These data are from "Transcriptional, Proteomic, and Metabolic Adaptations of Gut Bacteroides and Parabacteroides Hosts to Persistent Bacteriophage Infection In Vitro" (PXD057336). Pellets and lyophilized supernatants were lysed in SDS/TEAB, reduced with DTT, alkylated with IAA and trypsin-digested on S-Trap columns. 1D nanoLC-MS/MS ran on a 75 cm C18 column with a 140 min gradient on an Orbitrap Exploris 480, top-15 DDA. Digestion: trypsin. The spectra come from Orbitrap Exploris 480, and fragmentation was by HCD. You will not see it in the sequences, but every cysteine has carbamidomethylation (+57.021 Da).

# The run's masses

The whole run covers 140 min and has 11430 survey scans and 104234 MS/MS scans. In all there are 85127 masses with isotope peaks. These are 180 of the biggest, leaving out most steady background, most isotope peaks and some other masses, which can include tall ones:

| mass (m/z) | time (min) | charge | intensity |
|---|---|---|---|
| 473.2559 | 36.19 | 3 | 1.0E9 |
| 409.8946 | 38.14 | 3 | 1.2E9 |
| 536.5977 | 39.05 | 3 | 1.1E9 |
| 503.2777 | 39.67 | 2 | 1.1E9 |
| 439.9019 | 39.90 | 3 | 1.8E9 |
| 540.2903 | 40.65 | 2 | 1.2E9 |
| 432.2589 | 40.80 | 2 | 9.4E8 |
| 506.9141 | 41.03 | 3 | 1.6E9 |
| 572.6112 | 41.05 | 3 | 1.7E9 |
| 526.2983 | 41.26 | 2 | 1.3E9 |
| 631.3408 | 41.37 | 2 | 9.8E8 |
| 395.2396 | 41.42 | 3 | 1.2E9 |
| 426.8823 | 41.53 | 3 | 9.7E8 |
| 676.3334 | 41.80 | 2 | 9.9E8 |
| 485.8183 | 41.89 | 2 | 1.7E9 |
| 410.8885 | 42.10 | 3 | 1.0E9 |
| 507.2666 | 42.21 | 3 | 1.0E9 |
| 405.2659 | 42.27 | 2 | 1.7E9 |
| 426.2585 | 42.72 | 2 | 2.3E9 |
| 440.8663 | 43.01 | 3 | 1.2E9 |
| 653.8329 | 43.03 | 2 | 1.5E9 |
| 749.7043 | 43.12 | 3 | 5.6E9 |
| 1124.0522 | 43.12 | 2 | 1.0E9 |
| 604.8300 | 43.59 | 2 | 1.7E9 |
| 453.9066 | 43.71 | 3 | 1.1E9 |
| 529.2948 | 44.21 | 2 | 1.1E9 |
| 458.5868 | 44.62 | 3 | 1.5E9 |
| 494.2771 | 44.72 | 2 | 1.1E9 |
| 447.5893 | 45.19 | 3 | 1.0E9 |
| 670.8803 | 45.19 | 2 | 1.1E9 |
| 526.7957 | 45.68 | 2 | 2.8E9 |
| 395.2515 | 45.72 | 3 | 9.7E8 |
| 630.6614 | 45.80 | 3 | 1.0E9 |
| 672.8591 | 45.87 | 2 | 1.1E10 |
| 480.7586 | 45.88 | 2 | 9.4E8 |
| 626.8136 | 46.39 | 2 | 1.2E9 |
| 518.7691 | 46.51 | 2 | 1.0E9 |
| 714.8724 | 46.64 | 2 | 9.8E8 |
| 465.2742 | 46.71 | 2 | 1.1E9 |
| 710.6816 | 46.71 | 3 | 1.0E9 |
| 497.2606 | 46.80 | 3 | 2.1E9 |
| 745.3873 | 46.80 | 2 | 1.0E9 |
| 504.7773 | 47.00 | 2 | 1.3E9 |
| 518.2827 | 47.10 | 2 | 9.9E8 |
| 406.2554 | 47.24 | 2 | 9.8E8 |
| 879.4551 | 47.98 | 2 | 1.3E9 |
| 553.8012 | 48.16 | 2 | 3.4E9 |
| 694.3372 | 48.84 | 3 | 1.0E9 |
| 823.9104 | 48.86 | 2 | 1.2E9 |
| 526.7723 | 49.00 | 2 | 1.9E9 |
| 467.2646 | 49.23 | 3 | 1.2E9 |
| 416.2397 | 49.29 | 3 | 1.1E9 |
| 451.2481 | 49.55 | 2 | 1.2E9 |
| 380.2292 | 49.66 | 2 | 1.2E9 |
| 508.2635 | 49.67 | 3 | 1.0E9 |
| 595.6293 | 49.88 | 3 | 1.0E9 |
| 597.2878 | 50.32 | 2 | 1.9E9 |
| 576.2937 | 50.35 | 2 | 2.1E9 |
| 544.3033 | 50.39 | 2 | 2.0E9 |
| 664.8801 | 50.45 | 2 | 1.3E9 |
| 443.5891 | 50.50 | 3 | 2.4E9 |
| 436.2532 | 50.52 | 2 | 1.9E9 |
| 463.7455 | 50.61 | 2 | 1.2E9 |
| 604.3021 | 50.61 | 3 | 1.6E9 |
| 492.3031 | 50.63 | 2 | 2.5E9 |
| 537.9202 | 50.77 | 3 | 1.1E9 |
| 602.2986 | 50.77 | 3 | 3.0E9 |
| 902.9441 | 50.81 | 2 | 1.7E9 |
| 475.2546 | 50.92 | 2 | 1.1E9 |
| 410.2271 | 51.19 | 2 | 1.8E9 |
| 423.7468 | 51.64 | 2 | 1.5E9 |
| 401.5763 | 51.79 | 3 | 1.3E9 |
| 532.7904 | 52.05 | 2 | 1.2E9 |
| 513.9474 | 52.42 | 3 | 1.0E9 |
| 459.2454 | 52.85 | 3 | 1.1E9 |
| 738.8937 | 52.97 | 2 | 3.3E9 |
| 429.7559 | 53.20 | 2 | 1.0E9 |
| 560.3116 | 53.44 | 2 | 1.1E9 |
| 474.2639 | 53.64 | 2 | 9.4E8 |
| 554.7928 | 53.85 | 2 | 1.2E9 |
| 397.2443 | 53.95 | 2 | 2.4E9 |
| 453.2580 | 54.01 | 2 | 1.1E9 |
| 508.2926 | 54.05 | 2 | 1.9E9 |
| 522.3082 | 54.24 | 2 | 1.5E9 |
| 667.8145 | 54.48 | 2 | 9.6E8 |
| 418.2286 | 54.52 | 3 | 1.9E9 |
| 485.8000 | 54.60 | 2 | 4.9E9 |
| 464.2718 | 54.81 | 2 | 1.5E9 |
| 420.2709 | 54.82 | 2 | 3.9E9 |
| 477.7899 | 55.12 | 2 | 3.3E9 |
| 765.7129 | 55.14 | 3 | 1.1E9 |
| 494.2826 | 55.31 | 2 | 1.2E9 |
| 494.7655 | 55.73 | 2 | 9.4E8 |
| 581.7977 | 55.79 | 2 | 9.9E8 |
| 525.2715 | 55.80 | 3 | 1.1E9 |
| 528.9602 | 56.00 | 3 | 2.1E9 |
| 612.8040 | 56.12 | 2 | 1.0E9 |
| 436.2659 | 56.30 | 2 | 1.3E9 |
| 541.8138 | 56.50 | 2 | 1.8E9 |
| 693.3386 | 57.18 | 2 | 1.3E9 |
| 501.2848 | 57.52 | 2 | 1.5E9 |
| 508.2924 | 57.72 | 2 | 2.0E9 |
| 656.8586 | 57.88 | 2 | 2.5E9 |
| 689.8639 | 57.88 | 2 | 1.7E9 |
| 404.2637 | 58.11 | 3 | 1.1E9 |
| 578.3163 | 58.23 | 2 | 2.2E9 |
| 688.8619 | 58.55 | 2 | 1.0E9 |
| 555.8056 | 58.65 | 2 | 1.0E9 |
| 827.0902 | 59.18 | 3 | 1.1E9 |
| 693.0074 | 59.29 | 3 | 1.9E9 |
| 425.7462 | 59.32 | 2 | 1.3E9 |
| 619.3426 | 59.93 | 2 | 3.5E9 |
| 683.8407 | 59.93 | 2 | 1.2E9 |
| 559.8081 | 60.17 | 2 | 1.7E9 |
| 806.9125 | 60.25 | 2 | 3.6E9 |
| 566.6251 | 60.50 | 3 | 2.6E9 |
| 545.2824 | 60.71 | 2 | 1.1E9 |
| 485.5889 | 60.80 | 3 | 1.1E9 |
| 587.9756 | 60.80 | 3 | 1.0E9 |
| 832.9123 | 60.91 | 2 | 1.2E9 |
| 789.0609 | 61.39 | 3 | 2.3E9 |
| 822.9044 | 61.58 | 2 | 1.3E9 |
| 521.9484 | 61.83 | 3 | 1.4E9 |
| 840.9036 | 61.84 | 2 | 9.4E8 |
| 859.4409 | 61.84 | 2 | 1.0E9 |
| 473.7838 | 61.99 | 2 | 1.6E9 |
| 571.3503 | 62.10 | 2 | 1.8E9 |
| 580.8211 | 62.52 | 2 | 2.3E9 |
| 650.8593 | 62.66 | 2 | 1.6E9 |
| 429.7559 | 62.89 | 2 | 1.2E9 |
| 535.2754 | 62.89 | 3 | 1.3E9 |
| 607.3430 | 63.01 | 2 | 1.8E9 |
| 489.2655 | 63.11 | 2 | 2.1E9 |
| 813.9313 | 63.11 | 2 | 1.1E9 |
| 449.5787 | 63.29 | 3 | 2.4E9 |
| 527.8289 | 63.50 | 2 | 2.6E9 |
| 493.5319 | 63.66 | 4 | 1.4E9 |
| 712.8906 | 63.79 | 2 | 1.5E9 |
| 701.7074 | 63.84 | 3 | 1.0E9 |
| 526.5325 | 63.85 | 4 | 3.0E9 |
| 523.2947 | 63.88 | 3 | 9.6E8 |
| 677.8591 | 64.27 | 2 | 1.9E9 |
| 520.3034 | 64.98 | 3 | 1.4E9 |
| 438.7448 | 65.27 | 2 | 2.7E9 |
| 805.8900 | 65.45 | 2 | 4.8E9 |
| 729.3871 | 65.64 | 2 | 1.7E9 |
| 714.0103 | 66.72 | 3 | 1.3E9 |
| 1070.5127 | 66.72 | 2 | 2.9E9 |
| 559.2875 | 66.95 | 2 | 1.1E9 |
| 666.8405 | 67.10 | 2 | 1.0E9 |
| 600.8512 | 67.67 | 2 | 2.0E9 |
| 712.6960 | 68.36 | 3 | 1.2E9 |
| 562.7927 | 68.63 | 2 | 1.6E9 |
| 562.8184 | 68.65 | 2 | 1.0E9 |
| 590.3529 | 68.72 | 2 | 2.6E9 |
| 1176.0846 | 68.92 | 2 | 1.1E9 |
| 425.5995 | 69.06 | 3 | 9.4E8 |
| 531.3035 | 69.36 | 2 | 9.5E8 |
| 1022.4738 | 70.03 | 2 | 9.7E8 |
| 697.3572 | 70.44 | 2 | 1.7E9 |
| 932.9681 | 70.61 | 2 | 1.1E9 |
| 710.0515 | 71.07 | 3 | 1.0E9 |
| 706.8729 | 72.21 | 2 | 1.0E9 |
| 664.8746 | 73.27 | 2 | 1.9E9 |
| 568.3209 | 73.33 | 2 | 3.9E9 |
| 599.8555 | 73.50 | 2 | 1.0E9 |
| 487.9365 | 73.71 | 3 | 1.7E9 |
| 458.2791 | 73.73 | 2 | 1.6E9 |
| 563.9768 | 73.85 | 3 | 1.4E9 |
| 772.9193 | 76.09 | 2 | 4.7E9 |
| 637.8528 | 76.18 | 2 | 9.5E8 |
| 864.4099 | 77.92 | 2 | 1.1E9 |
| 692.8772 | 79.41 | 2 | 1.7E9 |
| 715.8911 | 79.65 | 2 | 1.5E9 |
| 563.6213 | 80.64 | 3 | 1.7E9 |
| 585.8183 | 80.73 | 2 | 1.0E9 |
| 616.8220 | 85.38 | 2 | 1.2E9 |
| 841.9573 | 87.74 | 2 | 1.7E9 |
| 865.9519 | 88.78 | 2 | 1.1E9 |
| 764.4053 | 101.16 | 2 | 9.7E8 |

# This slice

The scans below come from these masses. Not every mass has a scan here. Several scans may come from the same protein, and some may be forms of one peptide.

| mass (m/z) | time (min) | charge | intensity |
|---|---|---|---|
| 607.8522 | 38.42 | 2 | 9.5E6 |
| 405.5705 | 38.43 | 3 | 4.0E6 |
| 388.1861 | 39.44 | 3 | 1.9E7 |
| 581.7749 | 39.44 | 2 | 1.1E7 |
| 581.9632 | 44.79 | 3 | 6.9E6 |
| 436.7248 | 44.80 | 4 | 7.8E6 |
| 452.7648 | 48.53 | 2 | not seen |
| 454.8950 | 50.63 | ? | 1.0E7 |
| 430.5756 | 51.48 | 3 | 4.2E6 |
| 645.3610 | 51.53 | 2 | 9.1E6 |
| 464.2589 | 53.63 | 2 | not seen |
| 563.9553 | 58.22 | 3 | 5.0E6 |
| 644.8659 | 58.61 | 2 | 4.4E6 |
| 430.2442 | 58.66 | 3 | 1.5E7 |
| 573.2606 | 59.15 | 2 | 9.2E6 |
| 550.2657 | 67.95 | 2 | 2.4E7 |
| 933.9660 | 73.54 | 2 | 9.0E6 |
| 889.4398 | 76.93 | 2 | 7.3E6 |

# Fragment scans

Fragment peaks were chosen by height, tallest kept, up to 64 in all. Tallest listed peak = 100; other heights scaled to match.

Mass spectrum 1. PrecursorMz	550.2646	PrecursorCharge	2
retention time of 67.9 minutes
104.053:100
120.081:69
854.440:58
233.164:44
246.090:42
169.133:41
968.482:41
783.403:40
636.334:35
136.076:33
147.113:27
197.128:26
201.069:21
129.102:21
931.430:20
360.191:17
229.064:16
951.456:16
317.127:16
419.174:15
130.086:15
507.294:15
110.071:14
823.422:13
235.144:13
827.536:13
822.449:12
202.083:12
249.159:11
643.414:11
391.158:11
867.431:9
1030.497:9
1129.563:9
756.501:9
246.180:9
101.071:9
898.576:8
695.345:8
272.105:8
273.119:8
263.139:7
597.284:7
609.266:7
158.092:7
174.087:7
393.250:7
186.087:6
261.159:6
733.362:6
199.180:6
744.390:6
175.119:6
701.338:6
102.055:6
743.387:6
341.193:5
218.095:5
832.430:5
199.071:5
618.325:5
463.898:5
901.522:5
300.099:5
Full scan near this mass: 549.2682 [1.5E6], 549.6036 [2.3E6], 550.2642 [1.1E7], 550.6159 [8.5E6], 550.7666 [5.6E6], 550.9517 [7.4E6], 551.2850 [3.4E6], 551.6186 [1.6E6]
Rank 1: MNAFENFVK
Assignment confidence: confident, 99%
From: SPFH domain / Band 7 family protein (BILFYP9_03393, A0A6N2WD99, Bacteroides intestinalis)
Fragment assignments: y1 147.113 | y2 246.180 | y3 393.250 | y4 507.294 | y5 636.334 | y6 783.403 | y7 854.440 | y8 968.482 | b2 246.090 | b3 317.127 | y1-H2O 129.102 | y1-NH3 130.086 | y5-H2O 618.325 | y8-NH3 951.456 | b2-NH3 229.064 | b3-NH3 300.099 | a2 218.095 | int NA-CO 158.092 | int NA 186.087 | int FEN 391.158 | Imm-E 102.055 | Imm-M 104.053 | Imm-F 120.081
Probably co-isolated: FIPVYVTENM[Oxidation]VGHK/3 at m/z 550.61, with b2 261.159 | y3 341.193 | y6 701.338 | y8 931.430 | y9 1030.497

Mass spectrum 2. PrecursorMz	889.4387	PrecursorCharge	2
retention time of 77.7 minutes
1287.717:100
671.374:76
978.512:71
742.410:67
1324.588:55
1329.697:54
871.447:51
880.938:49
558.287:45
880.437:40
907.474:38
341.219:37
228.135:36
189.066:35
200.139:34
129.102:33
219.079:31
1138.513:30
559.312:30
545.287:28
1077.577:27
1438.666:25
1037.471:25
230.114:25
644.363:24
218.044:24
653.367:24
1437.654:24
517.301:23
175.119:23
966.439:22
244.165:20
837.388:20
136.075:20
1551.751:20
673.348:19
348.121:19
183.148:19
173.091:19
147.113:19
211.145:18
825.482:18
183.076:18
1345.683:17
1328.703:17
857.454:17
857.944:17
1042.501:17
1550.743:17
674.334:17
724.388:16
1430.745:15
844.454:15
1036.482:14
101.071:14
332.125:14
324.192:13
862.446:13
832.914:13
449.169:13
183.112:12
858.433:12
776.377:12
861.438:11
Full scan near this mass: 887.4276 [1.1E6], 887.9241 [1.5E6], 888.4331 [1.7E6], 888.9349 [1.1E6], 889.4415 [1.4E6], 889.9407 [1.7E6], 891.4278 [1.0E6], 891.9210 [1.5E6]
Rank 1: QVLLGETAEYEPLCR
Assignment confidence: fairly confident, 90%
From: Thymidine kinase (tdk, A0A412YFH0, Bacteroides intestinalis)
Fragment assignments: y1 175.119 | y4 545.287 | y5 674.334 | y6 837.388 | y7 966.439 | y8 1037.471 | y9 1138.513 | y11 1324.588 | y12 1437.654 | y13 1550.743 | b2 228.135 | b3 341.219 | b3-NH3 324.192 | b7-NH3 724.388 | a1 101.071 | a2 200.139 | prec-H2O++ 880.437 | prec-NH3++ 880.938 | Imm-Y 136.075 | y12 isotope 1438.666 | y13 isotope 1551.751

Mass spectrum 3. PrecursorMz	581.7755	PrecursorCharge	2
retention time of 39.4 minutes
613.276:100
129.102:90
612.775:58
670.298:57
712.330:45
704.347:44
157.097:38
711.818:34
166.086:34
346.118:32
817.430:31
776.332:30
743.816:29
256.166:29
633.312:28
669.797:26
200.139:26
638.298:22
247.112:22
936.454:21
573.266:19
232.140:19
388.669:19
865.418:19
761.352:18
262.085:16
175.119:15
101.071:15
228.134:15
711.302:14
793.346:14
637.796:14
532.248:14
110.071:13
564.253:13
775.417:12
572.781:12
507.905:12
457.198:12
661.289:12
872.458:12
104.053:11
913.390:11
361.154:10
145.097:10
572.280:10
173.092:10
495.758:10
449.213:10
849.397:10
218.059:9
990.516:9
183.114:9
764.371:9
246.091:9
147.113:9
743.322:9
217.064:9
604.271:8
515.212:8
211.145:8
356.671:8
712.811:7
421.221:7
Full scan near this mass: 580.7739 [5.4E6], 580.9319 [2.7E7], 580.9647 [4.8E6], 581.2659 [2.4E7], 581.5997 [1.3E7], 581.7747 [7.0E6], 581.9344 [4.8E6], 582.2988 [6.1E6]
Rank 1: CGQLASFSHR
Assignment confidence: fairly confident, 90%
From: Thymidine kinase (tdk, A0A412YFH0, Bacteroides intestinalis)
Fragment assignments: y1 175.119 | y5 633.312 | y6 704.347 | y7 817.430 | b2 218.059 | b3 346.118 | prec-NH3++ 573.266 | Imm-Q 101.071 | Imm-H 110.071
Probably co-isolated: GVVM[Oxidation]NPVDHPM[Oxidation]GGGEGR/3 at m/z 580.93, with b2 157.097 | y2 232.140 | b3 256.166 | y6 532.248 | y8 776.332 | y9 913.390

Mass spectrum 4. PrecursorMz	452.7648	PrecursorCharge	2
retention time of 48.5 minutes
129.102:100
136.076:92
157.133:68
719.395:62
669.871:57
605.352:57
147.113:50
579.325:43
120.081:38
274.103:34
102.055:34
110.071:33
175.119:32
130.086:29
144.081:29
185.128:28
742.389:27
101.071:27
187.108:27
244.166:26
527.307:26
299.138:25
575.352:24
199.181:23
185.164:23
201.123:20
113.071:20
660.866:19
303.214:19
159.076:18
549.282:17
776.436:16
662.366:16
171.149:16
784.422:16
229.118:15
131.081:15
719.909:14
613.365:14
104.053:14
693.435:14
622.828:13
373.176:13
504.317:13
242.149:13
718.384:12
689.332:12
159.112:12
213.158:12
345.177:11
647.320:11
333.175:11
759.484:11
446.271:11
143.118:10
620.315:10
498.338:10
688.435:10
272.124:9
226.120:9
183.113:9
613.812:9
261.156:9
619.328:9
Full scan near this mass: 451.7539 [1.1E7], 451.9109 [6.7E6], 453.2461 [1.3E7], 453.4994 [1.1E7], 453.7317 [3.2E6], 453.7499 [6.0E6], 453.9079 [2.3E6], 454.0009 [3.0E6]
Rank 1: KYDLPIR
Assignment confidence: fairly confident, 90%
From: Neuraminidase (HMPREF2531_05067, A0A139KNK2, Bacteroides intestinalis)
Fragment assignments: y1 175.119 | y4 498.338 | y5 613.365 | y6 776.436 | Imm-Y 136.076

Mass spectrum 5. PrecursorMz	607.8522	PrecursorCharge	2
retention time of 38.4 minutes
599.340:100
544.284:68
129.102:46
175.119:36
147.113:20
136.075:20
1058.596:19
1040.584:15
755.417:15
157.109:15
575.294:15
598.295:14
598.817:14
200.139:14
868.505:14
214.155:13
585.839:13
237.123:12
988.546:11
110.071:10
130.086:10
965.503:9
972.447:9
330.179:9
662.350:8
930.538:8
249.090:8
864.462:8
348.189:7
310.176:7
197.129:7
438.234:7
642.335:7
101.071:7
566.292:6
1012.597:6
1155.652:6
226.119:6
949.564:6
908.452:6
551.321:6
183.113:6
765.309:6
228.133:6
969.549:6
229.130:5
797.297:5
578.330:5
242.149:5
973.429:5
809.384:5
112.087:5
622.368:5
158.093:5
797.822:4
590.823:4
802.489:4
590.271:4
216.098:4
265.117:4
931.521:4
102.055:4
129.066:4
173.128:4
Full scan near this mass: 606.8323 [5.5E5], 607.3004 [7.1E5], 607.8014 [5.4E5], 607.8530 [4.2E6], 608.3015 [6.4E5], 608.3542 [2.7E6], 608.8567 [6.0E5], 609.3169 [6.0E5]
Rank 1: RQQASAIITAR
Assignment confidence: confident, 99%
From: SPFH domain / Band 7 family protein (BILFYP9_03393, A0A6N2WD99, Bacteroides intestinalis)
Fragment assignments: y1 175.119 | y8 802.489 | y9 930.538 | y10 1058.596 | b6 642.335 | b7 755.417 | b8 868.505 | b9 969.549 | b10 1040.584 | y1-H2O 157.109 | y1-NH3 158.093 | y2-NH3 229.130 | y3-NH3 330.179 | a10 1012.597 | prec-NH3++ 599.340 | Imm-Q 101.071 | Imm-R-NH3 112.087

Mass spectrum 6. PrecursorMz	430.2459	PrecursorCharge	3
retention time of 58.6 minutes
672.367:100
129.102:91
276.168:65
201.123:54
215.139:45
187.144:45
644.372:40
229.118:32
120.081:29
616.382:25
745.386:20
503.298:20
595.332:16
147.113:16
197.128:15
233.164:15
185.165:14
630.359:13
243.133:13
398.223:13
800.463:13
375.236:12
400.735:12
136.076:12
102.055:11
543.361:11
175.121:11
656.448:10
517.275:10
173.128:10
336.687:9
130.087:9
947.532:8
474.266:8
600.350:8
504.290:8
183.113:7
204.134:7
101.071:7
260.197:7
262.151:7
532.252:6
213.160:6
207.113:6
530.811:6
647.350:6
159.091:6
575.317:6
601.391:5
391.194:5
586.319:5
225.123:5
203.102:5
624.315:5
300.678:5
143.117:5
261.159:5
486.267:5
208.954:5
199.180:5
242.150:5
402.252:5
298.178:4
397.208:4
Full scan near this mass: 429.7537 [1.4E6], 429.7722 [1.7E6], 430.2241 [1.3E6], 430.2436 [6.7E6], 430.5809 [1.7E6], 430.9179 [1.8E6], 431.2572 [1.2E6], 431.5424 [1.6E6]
Rank 1: VEIFKPAIDTR
Assignment confidence: confident, 99%
From: Thymidine kinase (tdk, A0A412YFH0, Bacteroides intestinalis)
Fragment assignments: y1 175.121 | y2 276.168 | y3 391.194 | y5 575.317 | y6 672.367 | y6++ 336.687 | y7 800.463 | y7++ 400.735 | y8 947.532 | y8++ 474.266 | y9++ 530.811 | y10++ 595.332 | b2 229.118 | y4-H2O 486.267 | a2 201.123 | int PAID 397.208 | Imm-E 102.055 | Imm-F 120.081

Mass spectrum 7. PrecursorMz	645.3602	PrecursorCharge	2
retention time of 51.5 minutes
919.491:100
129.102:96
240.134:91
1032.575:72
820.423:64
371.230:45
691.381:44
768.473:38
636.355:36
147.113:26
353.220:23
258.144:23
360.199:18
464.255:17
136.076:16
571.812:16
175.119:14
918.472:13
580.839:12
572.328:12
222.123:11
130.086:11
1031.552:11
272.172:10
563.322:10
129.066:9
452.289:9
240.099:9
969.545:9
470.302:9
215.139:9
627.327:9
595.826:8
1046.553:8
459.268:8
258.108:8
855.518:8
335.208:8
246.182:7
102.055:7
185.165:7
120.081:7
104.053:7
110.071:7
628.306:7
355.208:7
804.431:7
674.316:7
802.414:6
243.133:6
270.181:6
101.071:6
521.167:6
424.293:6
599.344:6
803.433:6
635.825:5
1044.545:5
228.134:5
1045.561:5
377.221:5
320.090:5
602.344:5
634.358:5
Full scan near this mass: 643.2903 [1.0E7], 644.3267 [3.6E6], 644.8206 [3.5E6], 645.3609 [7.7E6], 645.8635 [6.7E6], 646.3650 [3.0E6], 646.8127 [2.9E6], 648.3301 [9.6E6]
Rank 1: EKIVEGAVSMVK
Assignment confidence: confident, 99%
From: SPFH domain / Band 7 family protein (BILFYP9_03393, A0A6N2WD99, Bacteroides intestinalis)
Fragment assignments: y1 147.113 | y2 246.182 | y3 377.221 | y4 464.255 | y5 563.322 | y6 634.358 | y7 691.381 | y8 820.423 | y9 919.491 | y10 1032.575 | y11++ 580.839 | b2 258.144 | b3 371.230 | b4 470.302 | b5 599.344 | b10 1044.545 | y1-H2O 129.102 | y1-NH3 130.086 | y3-NH3 360.199 | y8-H2O 802.414 | y11-NH3++ 572.328 | b2-H2O 240.134 | b3-H2O 353.220 | b4-H2O 452.289 | a1 102.055 | prec-H2O++ 636.355 | int GA-CO 101.071 | int GA 129.066 | int GAV 228.134 | int EGA-H2O 240.099 | int EGA 258.108 | Imm-M 104.053

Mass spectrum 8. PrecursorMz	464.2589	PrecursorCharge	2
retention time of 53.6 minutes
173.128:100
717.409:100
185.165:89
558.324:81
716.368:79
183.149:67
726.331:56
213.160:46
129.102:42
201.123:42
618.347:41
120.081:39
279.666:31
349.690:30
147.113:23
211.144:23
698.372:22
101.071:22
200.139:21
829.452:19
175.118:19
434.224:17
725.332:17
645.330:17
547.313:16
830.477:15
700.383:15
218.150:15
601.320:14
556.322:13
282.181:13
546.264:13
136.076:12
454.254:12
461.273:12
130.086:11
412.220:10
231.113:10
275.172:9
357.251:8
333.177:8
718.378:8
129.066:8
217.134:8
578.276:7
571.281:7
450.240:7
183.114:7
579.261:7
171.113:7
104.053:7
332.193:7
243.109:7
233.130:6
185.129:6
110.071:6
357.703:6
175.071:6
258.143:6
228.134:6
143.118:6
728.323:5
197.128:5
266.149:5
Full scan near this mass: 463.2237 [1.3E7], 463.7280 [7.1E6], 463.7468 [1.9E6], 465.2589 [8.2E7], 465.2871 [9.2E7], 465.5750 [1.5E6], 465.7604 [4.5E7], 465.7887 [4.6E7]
Rank 1: NLDVEPIK
Assignment confidence: leaning, 80%
From: SPFH domain / Band 7 family protein (BILFYP9_03393, A0A6N2WD99, Bacteroides intestinalis), if the peptide is right
Fragment assignments: y1 147.113 | y3 357.251 | y6 700.383 | b2 228.134 | b5 571.281 | y1-H2O 129.102 | y1-NH3 130.086 | a2 200.139

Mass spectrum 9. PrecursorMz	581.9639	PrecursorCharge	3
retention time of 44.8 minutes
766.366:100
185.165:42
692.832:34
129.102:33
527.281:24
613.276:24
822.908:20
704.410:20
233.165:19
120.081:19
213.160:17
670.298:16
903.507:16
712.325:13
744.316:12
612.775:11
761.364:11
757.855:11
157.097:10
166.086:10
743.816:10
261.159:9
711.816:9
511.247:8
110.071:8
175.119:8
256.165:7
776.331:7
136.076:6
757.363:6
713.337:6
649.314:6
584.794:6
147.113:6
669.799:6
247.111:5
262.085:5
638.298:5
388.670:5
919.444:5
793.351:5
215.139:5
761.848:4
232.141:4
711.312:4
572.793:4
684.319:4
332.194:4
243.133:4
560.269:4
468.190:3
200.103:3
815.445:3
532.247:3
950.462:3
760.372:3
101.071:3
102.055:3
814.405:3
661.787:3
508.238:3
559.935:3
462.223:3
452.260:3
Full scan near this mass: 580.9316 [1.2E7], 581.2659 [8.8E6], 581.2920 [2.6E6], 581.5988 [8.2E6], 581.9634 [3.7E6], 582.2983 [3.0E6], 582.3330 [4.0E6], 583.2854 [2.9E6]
Rank 1: VLFSEDHIQETNRR
Assignment confidence: confident, 99%
From: Thymidine kinase (tdk, A0A412YFH0, Bacteroides intestinalis)
Fragment assignments: y1 175.119 | y8++ 527.281 | y9++ 584.794 | y10++ 649.314 | y11++ 692.832 | y11+++ 462.223 | y12++ 766.366 | y12+++ 511.247 | y13++ 822.908 | b2 213.160 | y11-NH3++ 684.319 | y12-H2O++ 757.363 | y12-NH3++ 757.855 | a2 185.165 | int LF-CO 233.165 | int LF 261.159 | Imm-Q 101.071 | Imm-E 102.055 | Imm-H 110.071 | Imm-F 120.081

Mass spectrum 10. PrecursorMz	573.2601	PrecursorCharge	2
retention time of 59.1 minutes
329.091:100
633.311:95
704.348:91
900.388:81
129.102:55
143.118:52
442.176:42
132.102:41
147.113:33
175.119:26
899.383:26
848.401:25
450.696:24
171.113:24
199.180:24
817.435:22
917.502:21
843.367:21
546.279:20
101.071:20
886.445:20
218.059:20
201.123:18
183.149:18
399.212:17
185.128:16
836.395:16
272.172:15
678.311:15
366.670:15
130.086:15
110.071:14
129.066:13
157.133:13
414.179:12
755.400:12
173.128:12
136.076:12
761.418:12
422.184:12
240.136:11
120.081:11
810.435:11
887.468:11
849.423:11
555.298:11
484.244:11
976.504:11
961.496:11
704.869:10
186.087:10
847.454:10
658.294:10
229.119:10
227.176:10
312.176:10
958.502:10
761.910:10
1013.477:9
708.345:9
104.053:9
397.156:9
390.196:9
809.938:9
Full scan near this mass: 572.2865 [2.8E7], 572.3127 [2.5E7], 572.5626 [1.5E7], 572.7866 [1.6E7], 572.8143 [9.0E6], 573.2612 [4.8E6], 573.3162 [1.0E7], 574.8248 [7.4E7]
Compared with scan 3, the neutral mass is about 17.03 Da lighter. Shared peaks include scan 3's b2, y1, y5, y6 and y7. Moved by the same mass: that scan's b3 to 329.091.
Rank 1: CGQ[Ammonia-loss]LASFSHR
Assignment confidence: fairly confident, 90%
From: Thymidine kinase (tdk, A0A412YFH0, Bacteroides intestinalis)
Fragment assignments: y1 175.119 | y2 312.176 | y3 399.212 | y4 546.279 | y5 633.311 | y6 704.348 | y7 817.435 | b2 218.059 | b3 329.091 | b4 442.176 | y9-H2O++ 484.244 | a4 414.179 | Imm-H 110.071 | Imm-F 120.081

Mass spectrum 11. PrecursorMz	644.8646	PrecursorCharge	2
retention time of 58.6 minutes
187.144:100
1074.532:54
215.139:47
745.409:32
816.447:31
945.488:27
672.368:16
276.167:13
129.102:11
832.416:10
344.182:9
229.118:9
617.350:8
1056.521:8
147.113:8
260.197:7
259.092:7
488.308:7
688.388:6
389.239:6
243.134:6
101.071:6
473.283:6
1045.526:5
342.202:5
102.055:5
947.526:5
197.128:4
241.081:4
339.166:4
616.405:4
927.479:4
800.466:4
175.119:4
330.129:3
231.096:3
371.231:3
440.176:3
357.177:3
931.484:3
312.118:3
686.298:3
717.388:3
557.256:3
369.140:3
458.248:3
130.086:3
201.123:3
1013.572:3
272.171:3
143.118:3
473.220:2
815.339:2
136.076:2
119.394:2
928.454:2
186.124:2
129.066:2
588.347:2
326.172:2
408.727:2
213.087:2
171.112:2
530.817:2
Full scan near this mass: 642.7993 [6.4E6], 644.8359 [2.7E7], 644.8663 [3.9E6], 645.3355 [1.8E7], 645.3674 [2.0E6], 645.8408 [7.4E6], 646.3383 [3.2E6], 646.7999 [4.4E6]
Same neutral mass as scan 6, in a different charge state and at about the same time. The peaks in common include that scan's b2, y1, y2, y6, y7, y8 and y9++.
Rank 1: VEIFKPAIDTR
Assignment confidence: fairly confident, 90%
From: Thymidine kinase (tdk, A0A412YFH0, Bacteroides intestinalis)
Fragment assignments: y1 175.119 | y2 276.167 | y6 672.368 | y7 800.466 | y8 947.526 | y9++ 530.817 | b2 229.118 | b3 342.202 | b9 1013.572 | a2 201.123 | Imm-E 102.055
Probably co-isolated: TLEEAGAEVELK/2 at m/z 644.83, with y1 147.113 | b2 215.139 | y2 260.197 | b3 344.182 | y3 389.239 | y4 488.308 | y5 617.350 | y6 688.388 | y7 745.409 | y8 816.447 | y9 945.488 | y10 1074.532

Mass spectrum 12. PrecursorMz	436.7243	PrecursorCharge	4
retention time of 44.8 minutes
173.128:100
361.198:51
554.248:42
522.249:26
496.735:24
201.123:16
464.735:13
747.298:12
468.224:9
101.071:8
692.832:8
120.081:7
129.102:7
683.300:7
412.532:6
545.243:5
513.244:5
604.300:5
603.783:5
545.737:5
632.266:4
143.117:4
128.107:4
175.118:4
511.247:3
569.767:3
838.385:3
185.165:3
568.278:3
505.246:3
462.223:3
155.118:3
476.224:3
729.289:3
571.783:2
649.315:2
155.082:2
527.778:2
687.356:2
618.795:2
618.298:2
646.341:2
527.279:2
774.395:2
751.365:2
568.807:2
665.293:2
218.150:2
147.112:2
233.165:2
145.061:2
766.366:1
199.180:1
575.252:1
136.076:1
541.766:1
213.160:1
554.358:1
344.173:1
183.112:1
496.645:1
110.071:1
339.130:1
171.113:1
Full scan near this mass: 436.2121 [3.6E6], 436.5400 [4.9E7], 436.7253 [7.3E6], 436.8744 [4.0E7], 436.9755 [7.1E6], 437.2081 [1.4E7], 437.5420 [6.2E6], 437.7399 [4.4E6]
Same neutral mass as scan 9, at another charge and at about the same time. Recurring here: scan 9's b2, y1, y8++, y10++, y11++, y11+++, y12++ and y12+++.
Rank 1: VLFSEDHIQETNRR
Assignment confidence: fairly confident, 90%
From: Thymidine kinase (tdk, A0A412YFH0, Bacteroides intestinalis)
Fragment assignments: y1 175.118 | y8++ 527.279 | y10++ 649.315 | y11++ 692.832 | y11+++ 462.223 | y12++ 766.366 | y12+++ 511.247 | b2 213.160 | a2 185.165 | Imm-Q 101.071 | Imm-H 110.071 | Imm-F 120.081 | y8++ isotope 527.778

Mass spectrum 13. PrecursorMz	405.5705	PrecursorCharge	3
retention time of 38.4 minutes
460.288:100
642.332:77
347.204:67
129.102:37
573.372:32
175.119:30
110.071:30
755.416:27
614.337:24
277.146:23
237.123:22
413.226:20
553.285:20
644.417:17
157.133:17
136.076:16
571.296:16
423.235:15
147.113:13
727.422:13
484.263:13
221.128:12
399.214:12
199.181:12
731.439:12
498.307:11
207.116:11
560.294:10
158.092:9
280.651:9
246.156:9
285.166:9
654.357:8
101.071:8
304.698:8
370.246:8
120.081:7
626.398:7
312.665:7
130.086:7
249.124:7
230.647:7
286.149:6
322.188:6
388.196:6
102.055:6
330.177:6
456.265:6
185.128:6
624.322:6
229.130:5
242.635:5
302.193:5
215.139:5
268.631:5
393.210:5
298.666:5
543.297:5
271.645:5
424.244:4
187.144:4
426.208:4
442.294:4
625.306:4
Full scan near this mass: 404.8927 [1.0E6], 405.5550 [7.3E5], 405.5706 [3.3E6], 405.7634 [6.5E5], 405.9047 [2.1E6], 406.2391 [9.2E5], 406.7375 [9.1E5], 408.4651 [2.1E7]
Same neutral mass as scan 5, at another charge and at about the same time. The peaks in common include that scan's b6, b7 and y1.
Rank 1: RQQASAIITAR
Assignment confidence: confident, 99%
From: SPFH domain / Band 7 family protein (BILFYP9_03393, A0A6N2WD99, Bacteroides intestinalis)
Fragment assignments: y1 175.119 | y2 246.156 | y3 347.204 | y4 460.288 | y4++ 230.647 | y5 573.372 | y7 731.439 | b2 285.166 | b3 413.226 | b3++ 207.116 | b4 484.263 | b4++ 242.635 | b5 571.296 | b5++ 286.149 | b6 642.332 | b7 755.416 | y1-NH3 158.092 | y2-NH3 229.130 | y3-NH3 330.177 | y6-H2O 626.398 | b5-H2O 553.285 | b5-H2O++ 277.146 | b6-H2O 624.322 | b6-NH3 625.306 | b6-H2O++ 312.665 | a4 456.265 | a5 543.297 | a6 614.337 | a7 727.422 | int AI-CO 157.133 | int AI 185.128 | int IT-CO 187.144 | int IT 215.139 | Imm-Q 101.071

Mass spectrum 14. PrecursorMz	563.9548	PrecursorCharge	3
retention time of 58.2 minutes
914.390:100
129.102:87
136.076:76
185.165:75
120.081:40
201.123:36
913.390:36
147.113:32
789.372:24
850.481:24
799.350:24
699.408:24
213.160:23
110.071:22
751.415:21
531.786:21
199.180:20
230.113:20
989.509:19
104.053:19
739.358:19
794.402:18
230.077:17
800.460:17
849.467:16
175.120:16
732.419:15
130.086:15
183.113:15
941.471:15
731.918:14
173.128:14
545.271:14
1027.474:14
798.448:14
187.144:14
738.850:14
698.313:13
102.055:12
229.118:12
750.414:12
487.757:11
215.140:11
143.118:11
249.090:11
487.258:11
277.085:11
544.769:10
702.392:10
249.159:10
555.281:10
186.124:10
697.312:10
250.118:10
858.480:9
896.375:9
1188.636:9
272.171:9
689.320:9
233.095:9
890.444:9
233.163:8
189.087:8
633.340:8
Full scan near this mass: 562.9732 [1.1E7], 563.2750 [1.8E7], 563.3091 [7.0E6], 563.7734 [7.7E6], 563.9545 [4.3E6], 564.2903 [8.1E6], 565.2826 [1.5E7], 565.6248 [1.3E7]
Rank 1: LSEEEIVELDEEKK
Assignment confidence: leaning, 70%
From: SPFH domain / Band 7 family protein (BILFYP9_03393, A0A6N2WD99, Bacteroides intestinalis), if the peptide is right
Fragment assignments: y1 147.113 | y7 890.444 | y8 989.509 | b2 201.123 | y1-H2O 129.102 | y1-NH3 130.086 | b2-H2O 183.113 | a2 173.128 | Imm-E 102.055

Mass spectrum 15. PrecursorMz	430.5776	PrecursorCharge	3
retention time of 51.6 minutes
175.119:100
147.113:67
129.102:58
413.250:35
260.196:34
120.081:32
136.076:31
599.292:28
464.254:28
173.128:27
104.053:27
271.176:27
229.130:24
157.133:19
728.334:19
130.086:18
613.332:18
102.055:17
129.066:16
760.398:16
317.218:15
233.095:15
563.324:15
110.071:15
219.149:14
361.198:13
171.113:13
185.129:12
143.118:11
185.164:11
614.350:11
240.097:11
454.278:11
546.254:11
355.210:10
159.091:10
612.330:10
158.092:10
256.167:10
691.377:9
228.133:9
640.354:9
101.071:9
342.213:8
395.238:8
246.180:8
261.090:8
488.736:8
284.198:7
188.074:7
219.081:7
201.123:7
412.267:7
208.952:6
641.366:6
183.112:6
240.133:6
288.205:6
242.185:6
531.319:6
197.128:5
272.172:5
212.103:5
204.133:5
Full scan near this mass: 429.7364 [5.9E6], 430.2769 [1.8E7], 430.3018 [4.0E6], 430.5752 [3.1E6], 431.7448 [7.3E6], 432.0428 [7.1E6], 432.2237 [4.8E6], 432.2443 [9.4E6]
Same neutral mass as scan 7, at another charge and at about the same time. Shared peaks include scan 7's y1, y2, y4, y5 and y7.
Rank 1: EKIVEGAVSMVK
Assignment confidence: fairly confident, 90%
From: SPFH domain / Band 7 family protein (BILFYP9_03393, A0A6N2WD99, Bacteroides intestinalis)
Fragment assignments: y1 147.113 | y2 246.180 | y4 464.254 | y5 563.324 | y7 691.377 | y1-H2O 129.102 | y1-NH3 130.086 | b2-H2O 240.133 | a1 102.055 | Imm-M 104.053

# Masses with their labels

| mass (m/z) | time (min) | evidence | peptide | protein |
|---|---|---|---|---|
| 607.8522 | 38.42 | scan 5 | RQQASAIITAR | SPFH domain / Band 7 family protein (A0A6N2WD99) |
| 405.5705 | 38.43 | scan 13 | RQQASAIITAR | SPFH domain / Band 7 family protein (A0A6N2WD99) |
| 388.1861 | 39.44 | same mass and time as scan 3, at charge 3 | CGQLASFSHR | tdk |
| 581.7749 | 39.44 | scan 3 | CGQLASFSHR | tdk |
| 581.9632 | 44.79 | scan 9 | VLFSEDHIQETNRR | tdk |
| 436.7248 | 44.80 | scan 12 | VLFSEDHIQETNRR | tdk |
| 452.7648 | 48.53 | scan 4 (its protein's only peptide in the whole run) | KYDLPIR | Neuraminidase (A0A139KNK2) (rests on one peptide) |
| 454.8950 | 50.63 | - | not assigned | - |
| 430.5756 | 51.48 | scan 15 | EKIVEGAVSMVK | SPFH domain / Band 7 family protein (A0A6N2WD99) |
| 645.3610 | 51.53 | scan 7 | EKIVEGAVSMVK | SPFH domain / Band 7 family protein (A0A6N2WD99) |
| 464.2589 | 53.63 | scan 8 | NLDVEPIK (uncertain) | SPFH domain / Band 7 family protein (A0A6N2WD99), if the peptide is right |
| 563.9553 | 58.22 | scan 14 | LSEEEIVELDEEKK (uncertain) | SPFH domain / Band 7 family protein (A0A6N2WD99), if the peptide is right |
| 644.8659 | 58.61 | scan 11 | VEIFKPAIDTR | tdk |
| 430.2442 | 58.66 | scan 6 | VEIFKPAIDTR | tdk |
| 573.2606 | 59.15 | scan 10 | CGQ[Ammonia-loss]LASFSHR | tdk |
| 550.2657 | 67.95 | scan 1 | MNAFENFVK | SPFH domain / Band 7 family protein (A0A6N2WD99) |
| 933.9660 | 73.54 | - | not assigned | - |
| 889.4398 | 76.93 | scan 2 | QVLLGETAEYEPLCR | tdk |

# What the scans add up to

- Scans 1, 5, 7, 13 and 15: 3 peptides of SPFH domain / Band 7 family protein (BILFYP9_03393, A0A6N2WD99, Bacteroides intestinalis). These scans cover residues 167-175 and 250-272 of its 319 residues. Scans 8 and 14 may belong here too.
- Scans 2, 3, 6, 9, 10, 11 and 12: 4 peptides of Thymidine kinase (tdk, A0A412YFH0, Bacteroides intestinalis). These scans cover residues 2-15, 47-57, 155-164 and 171-185 of its 201 residues.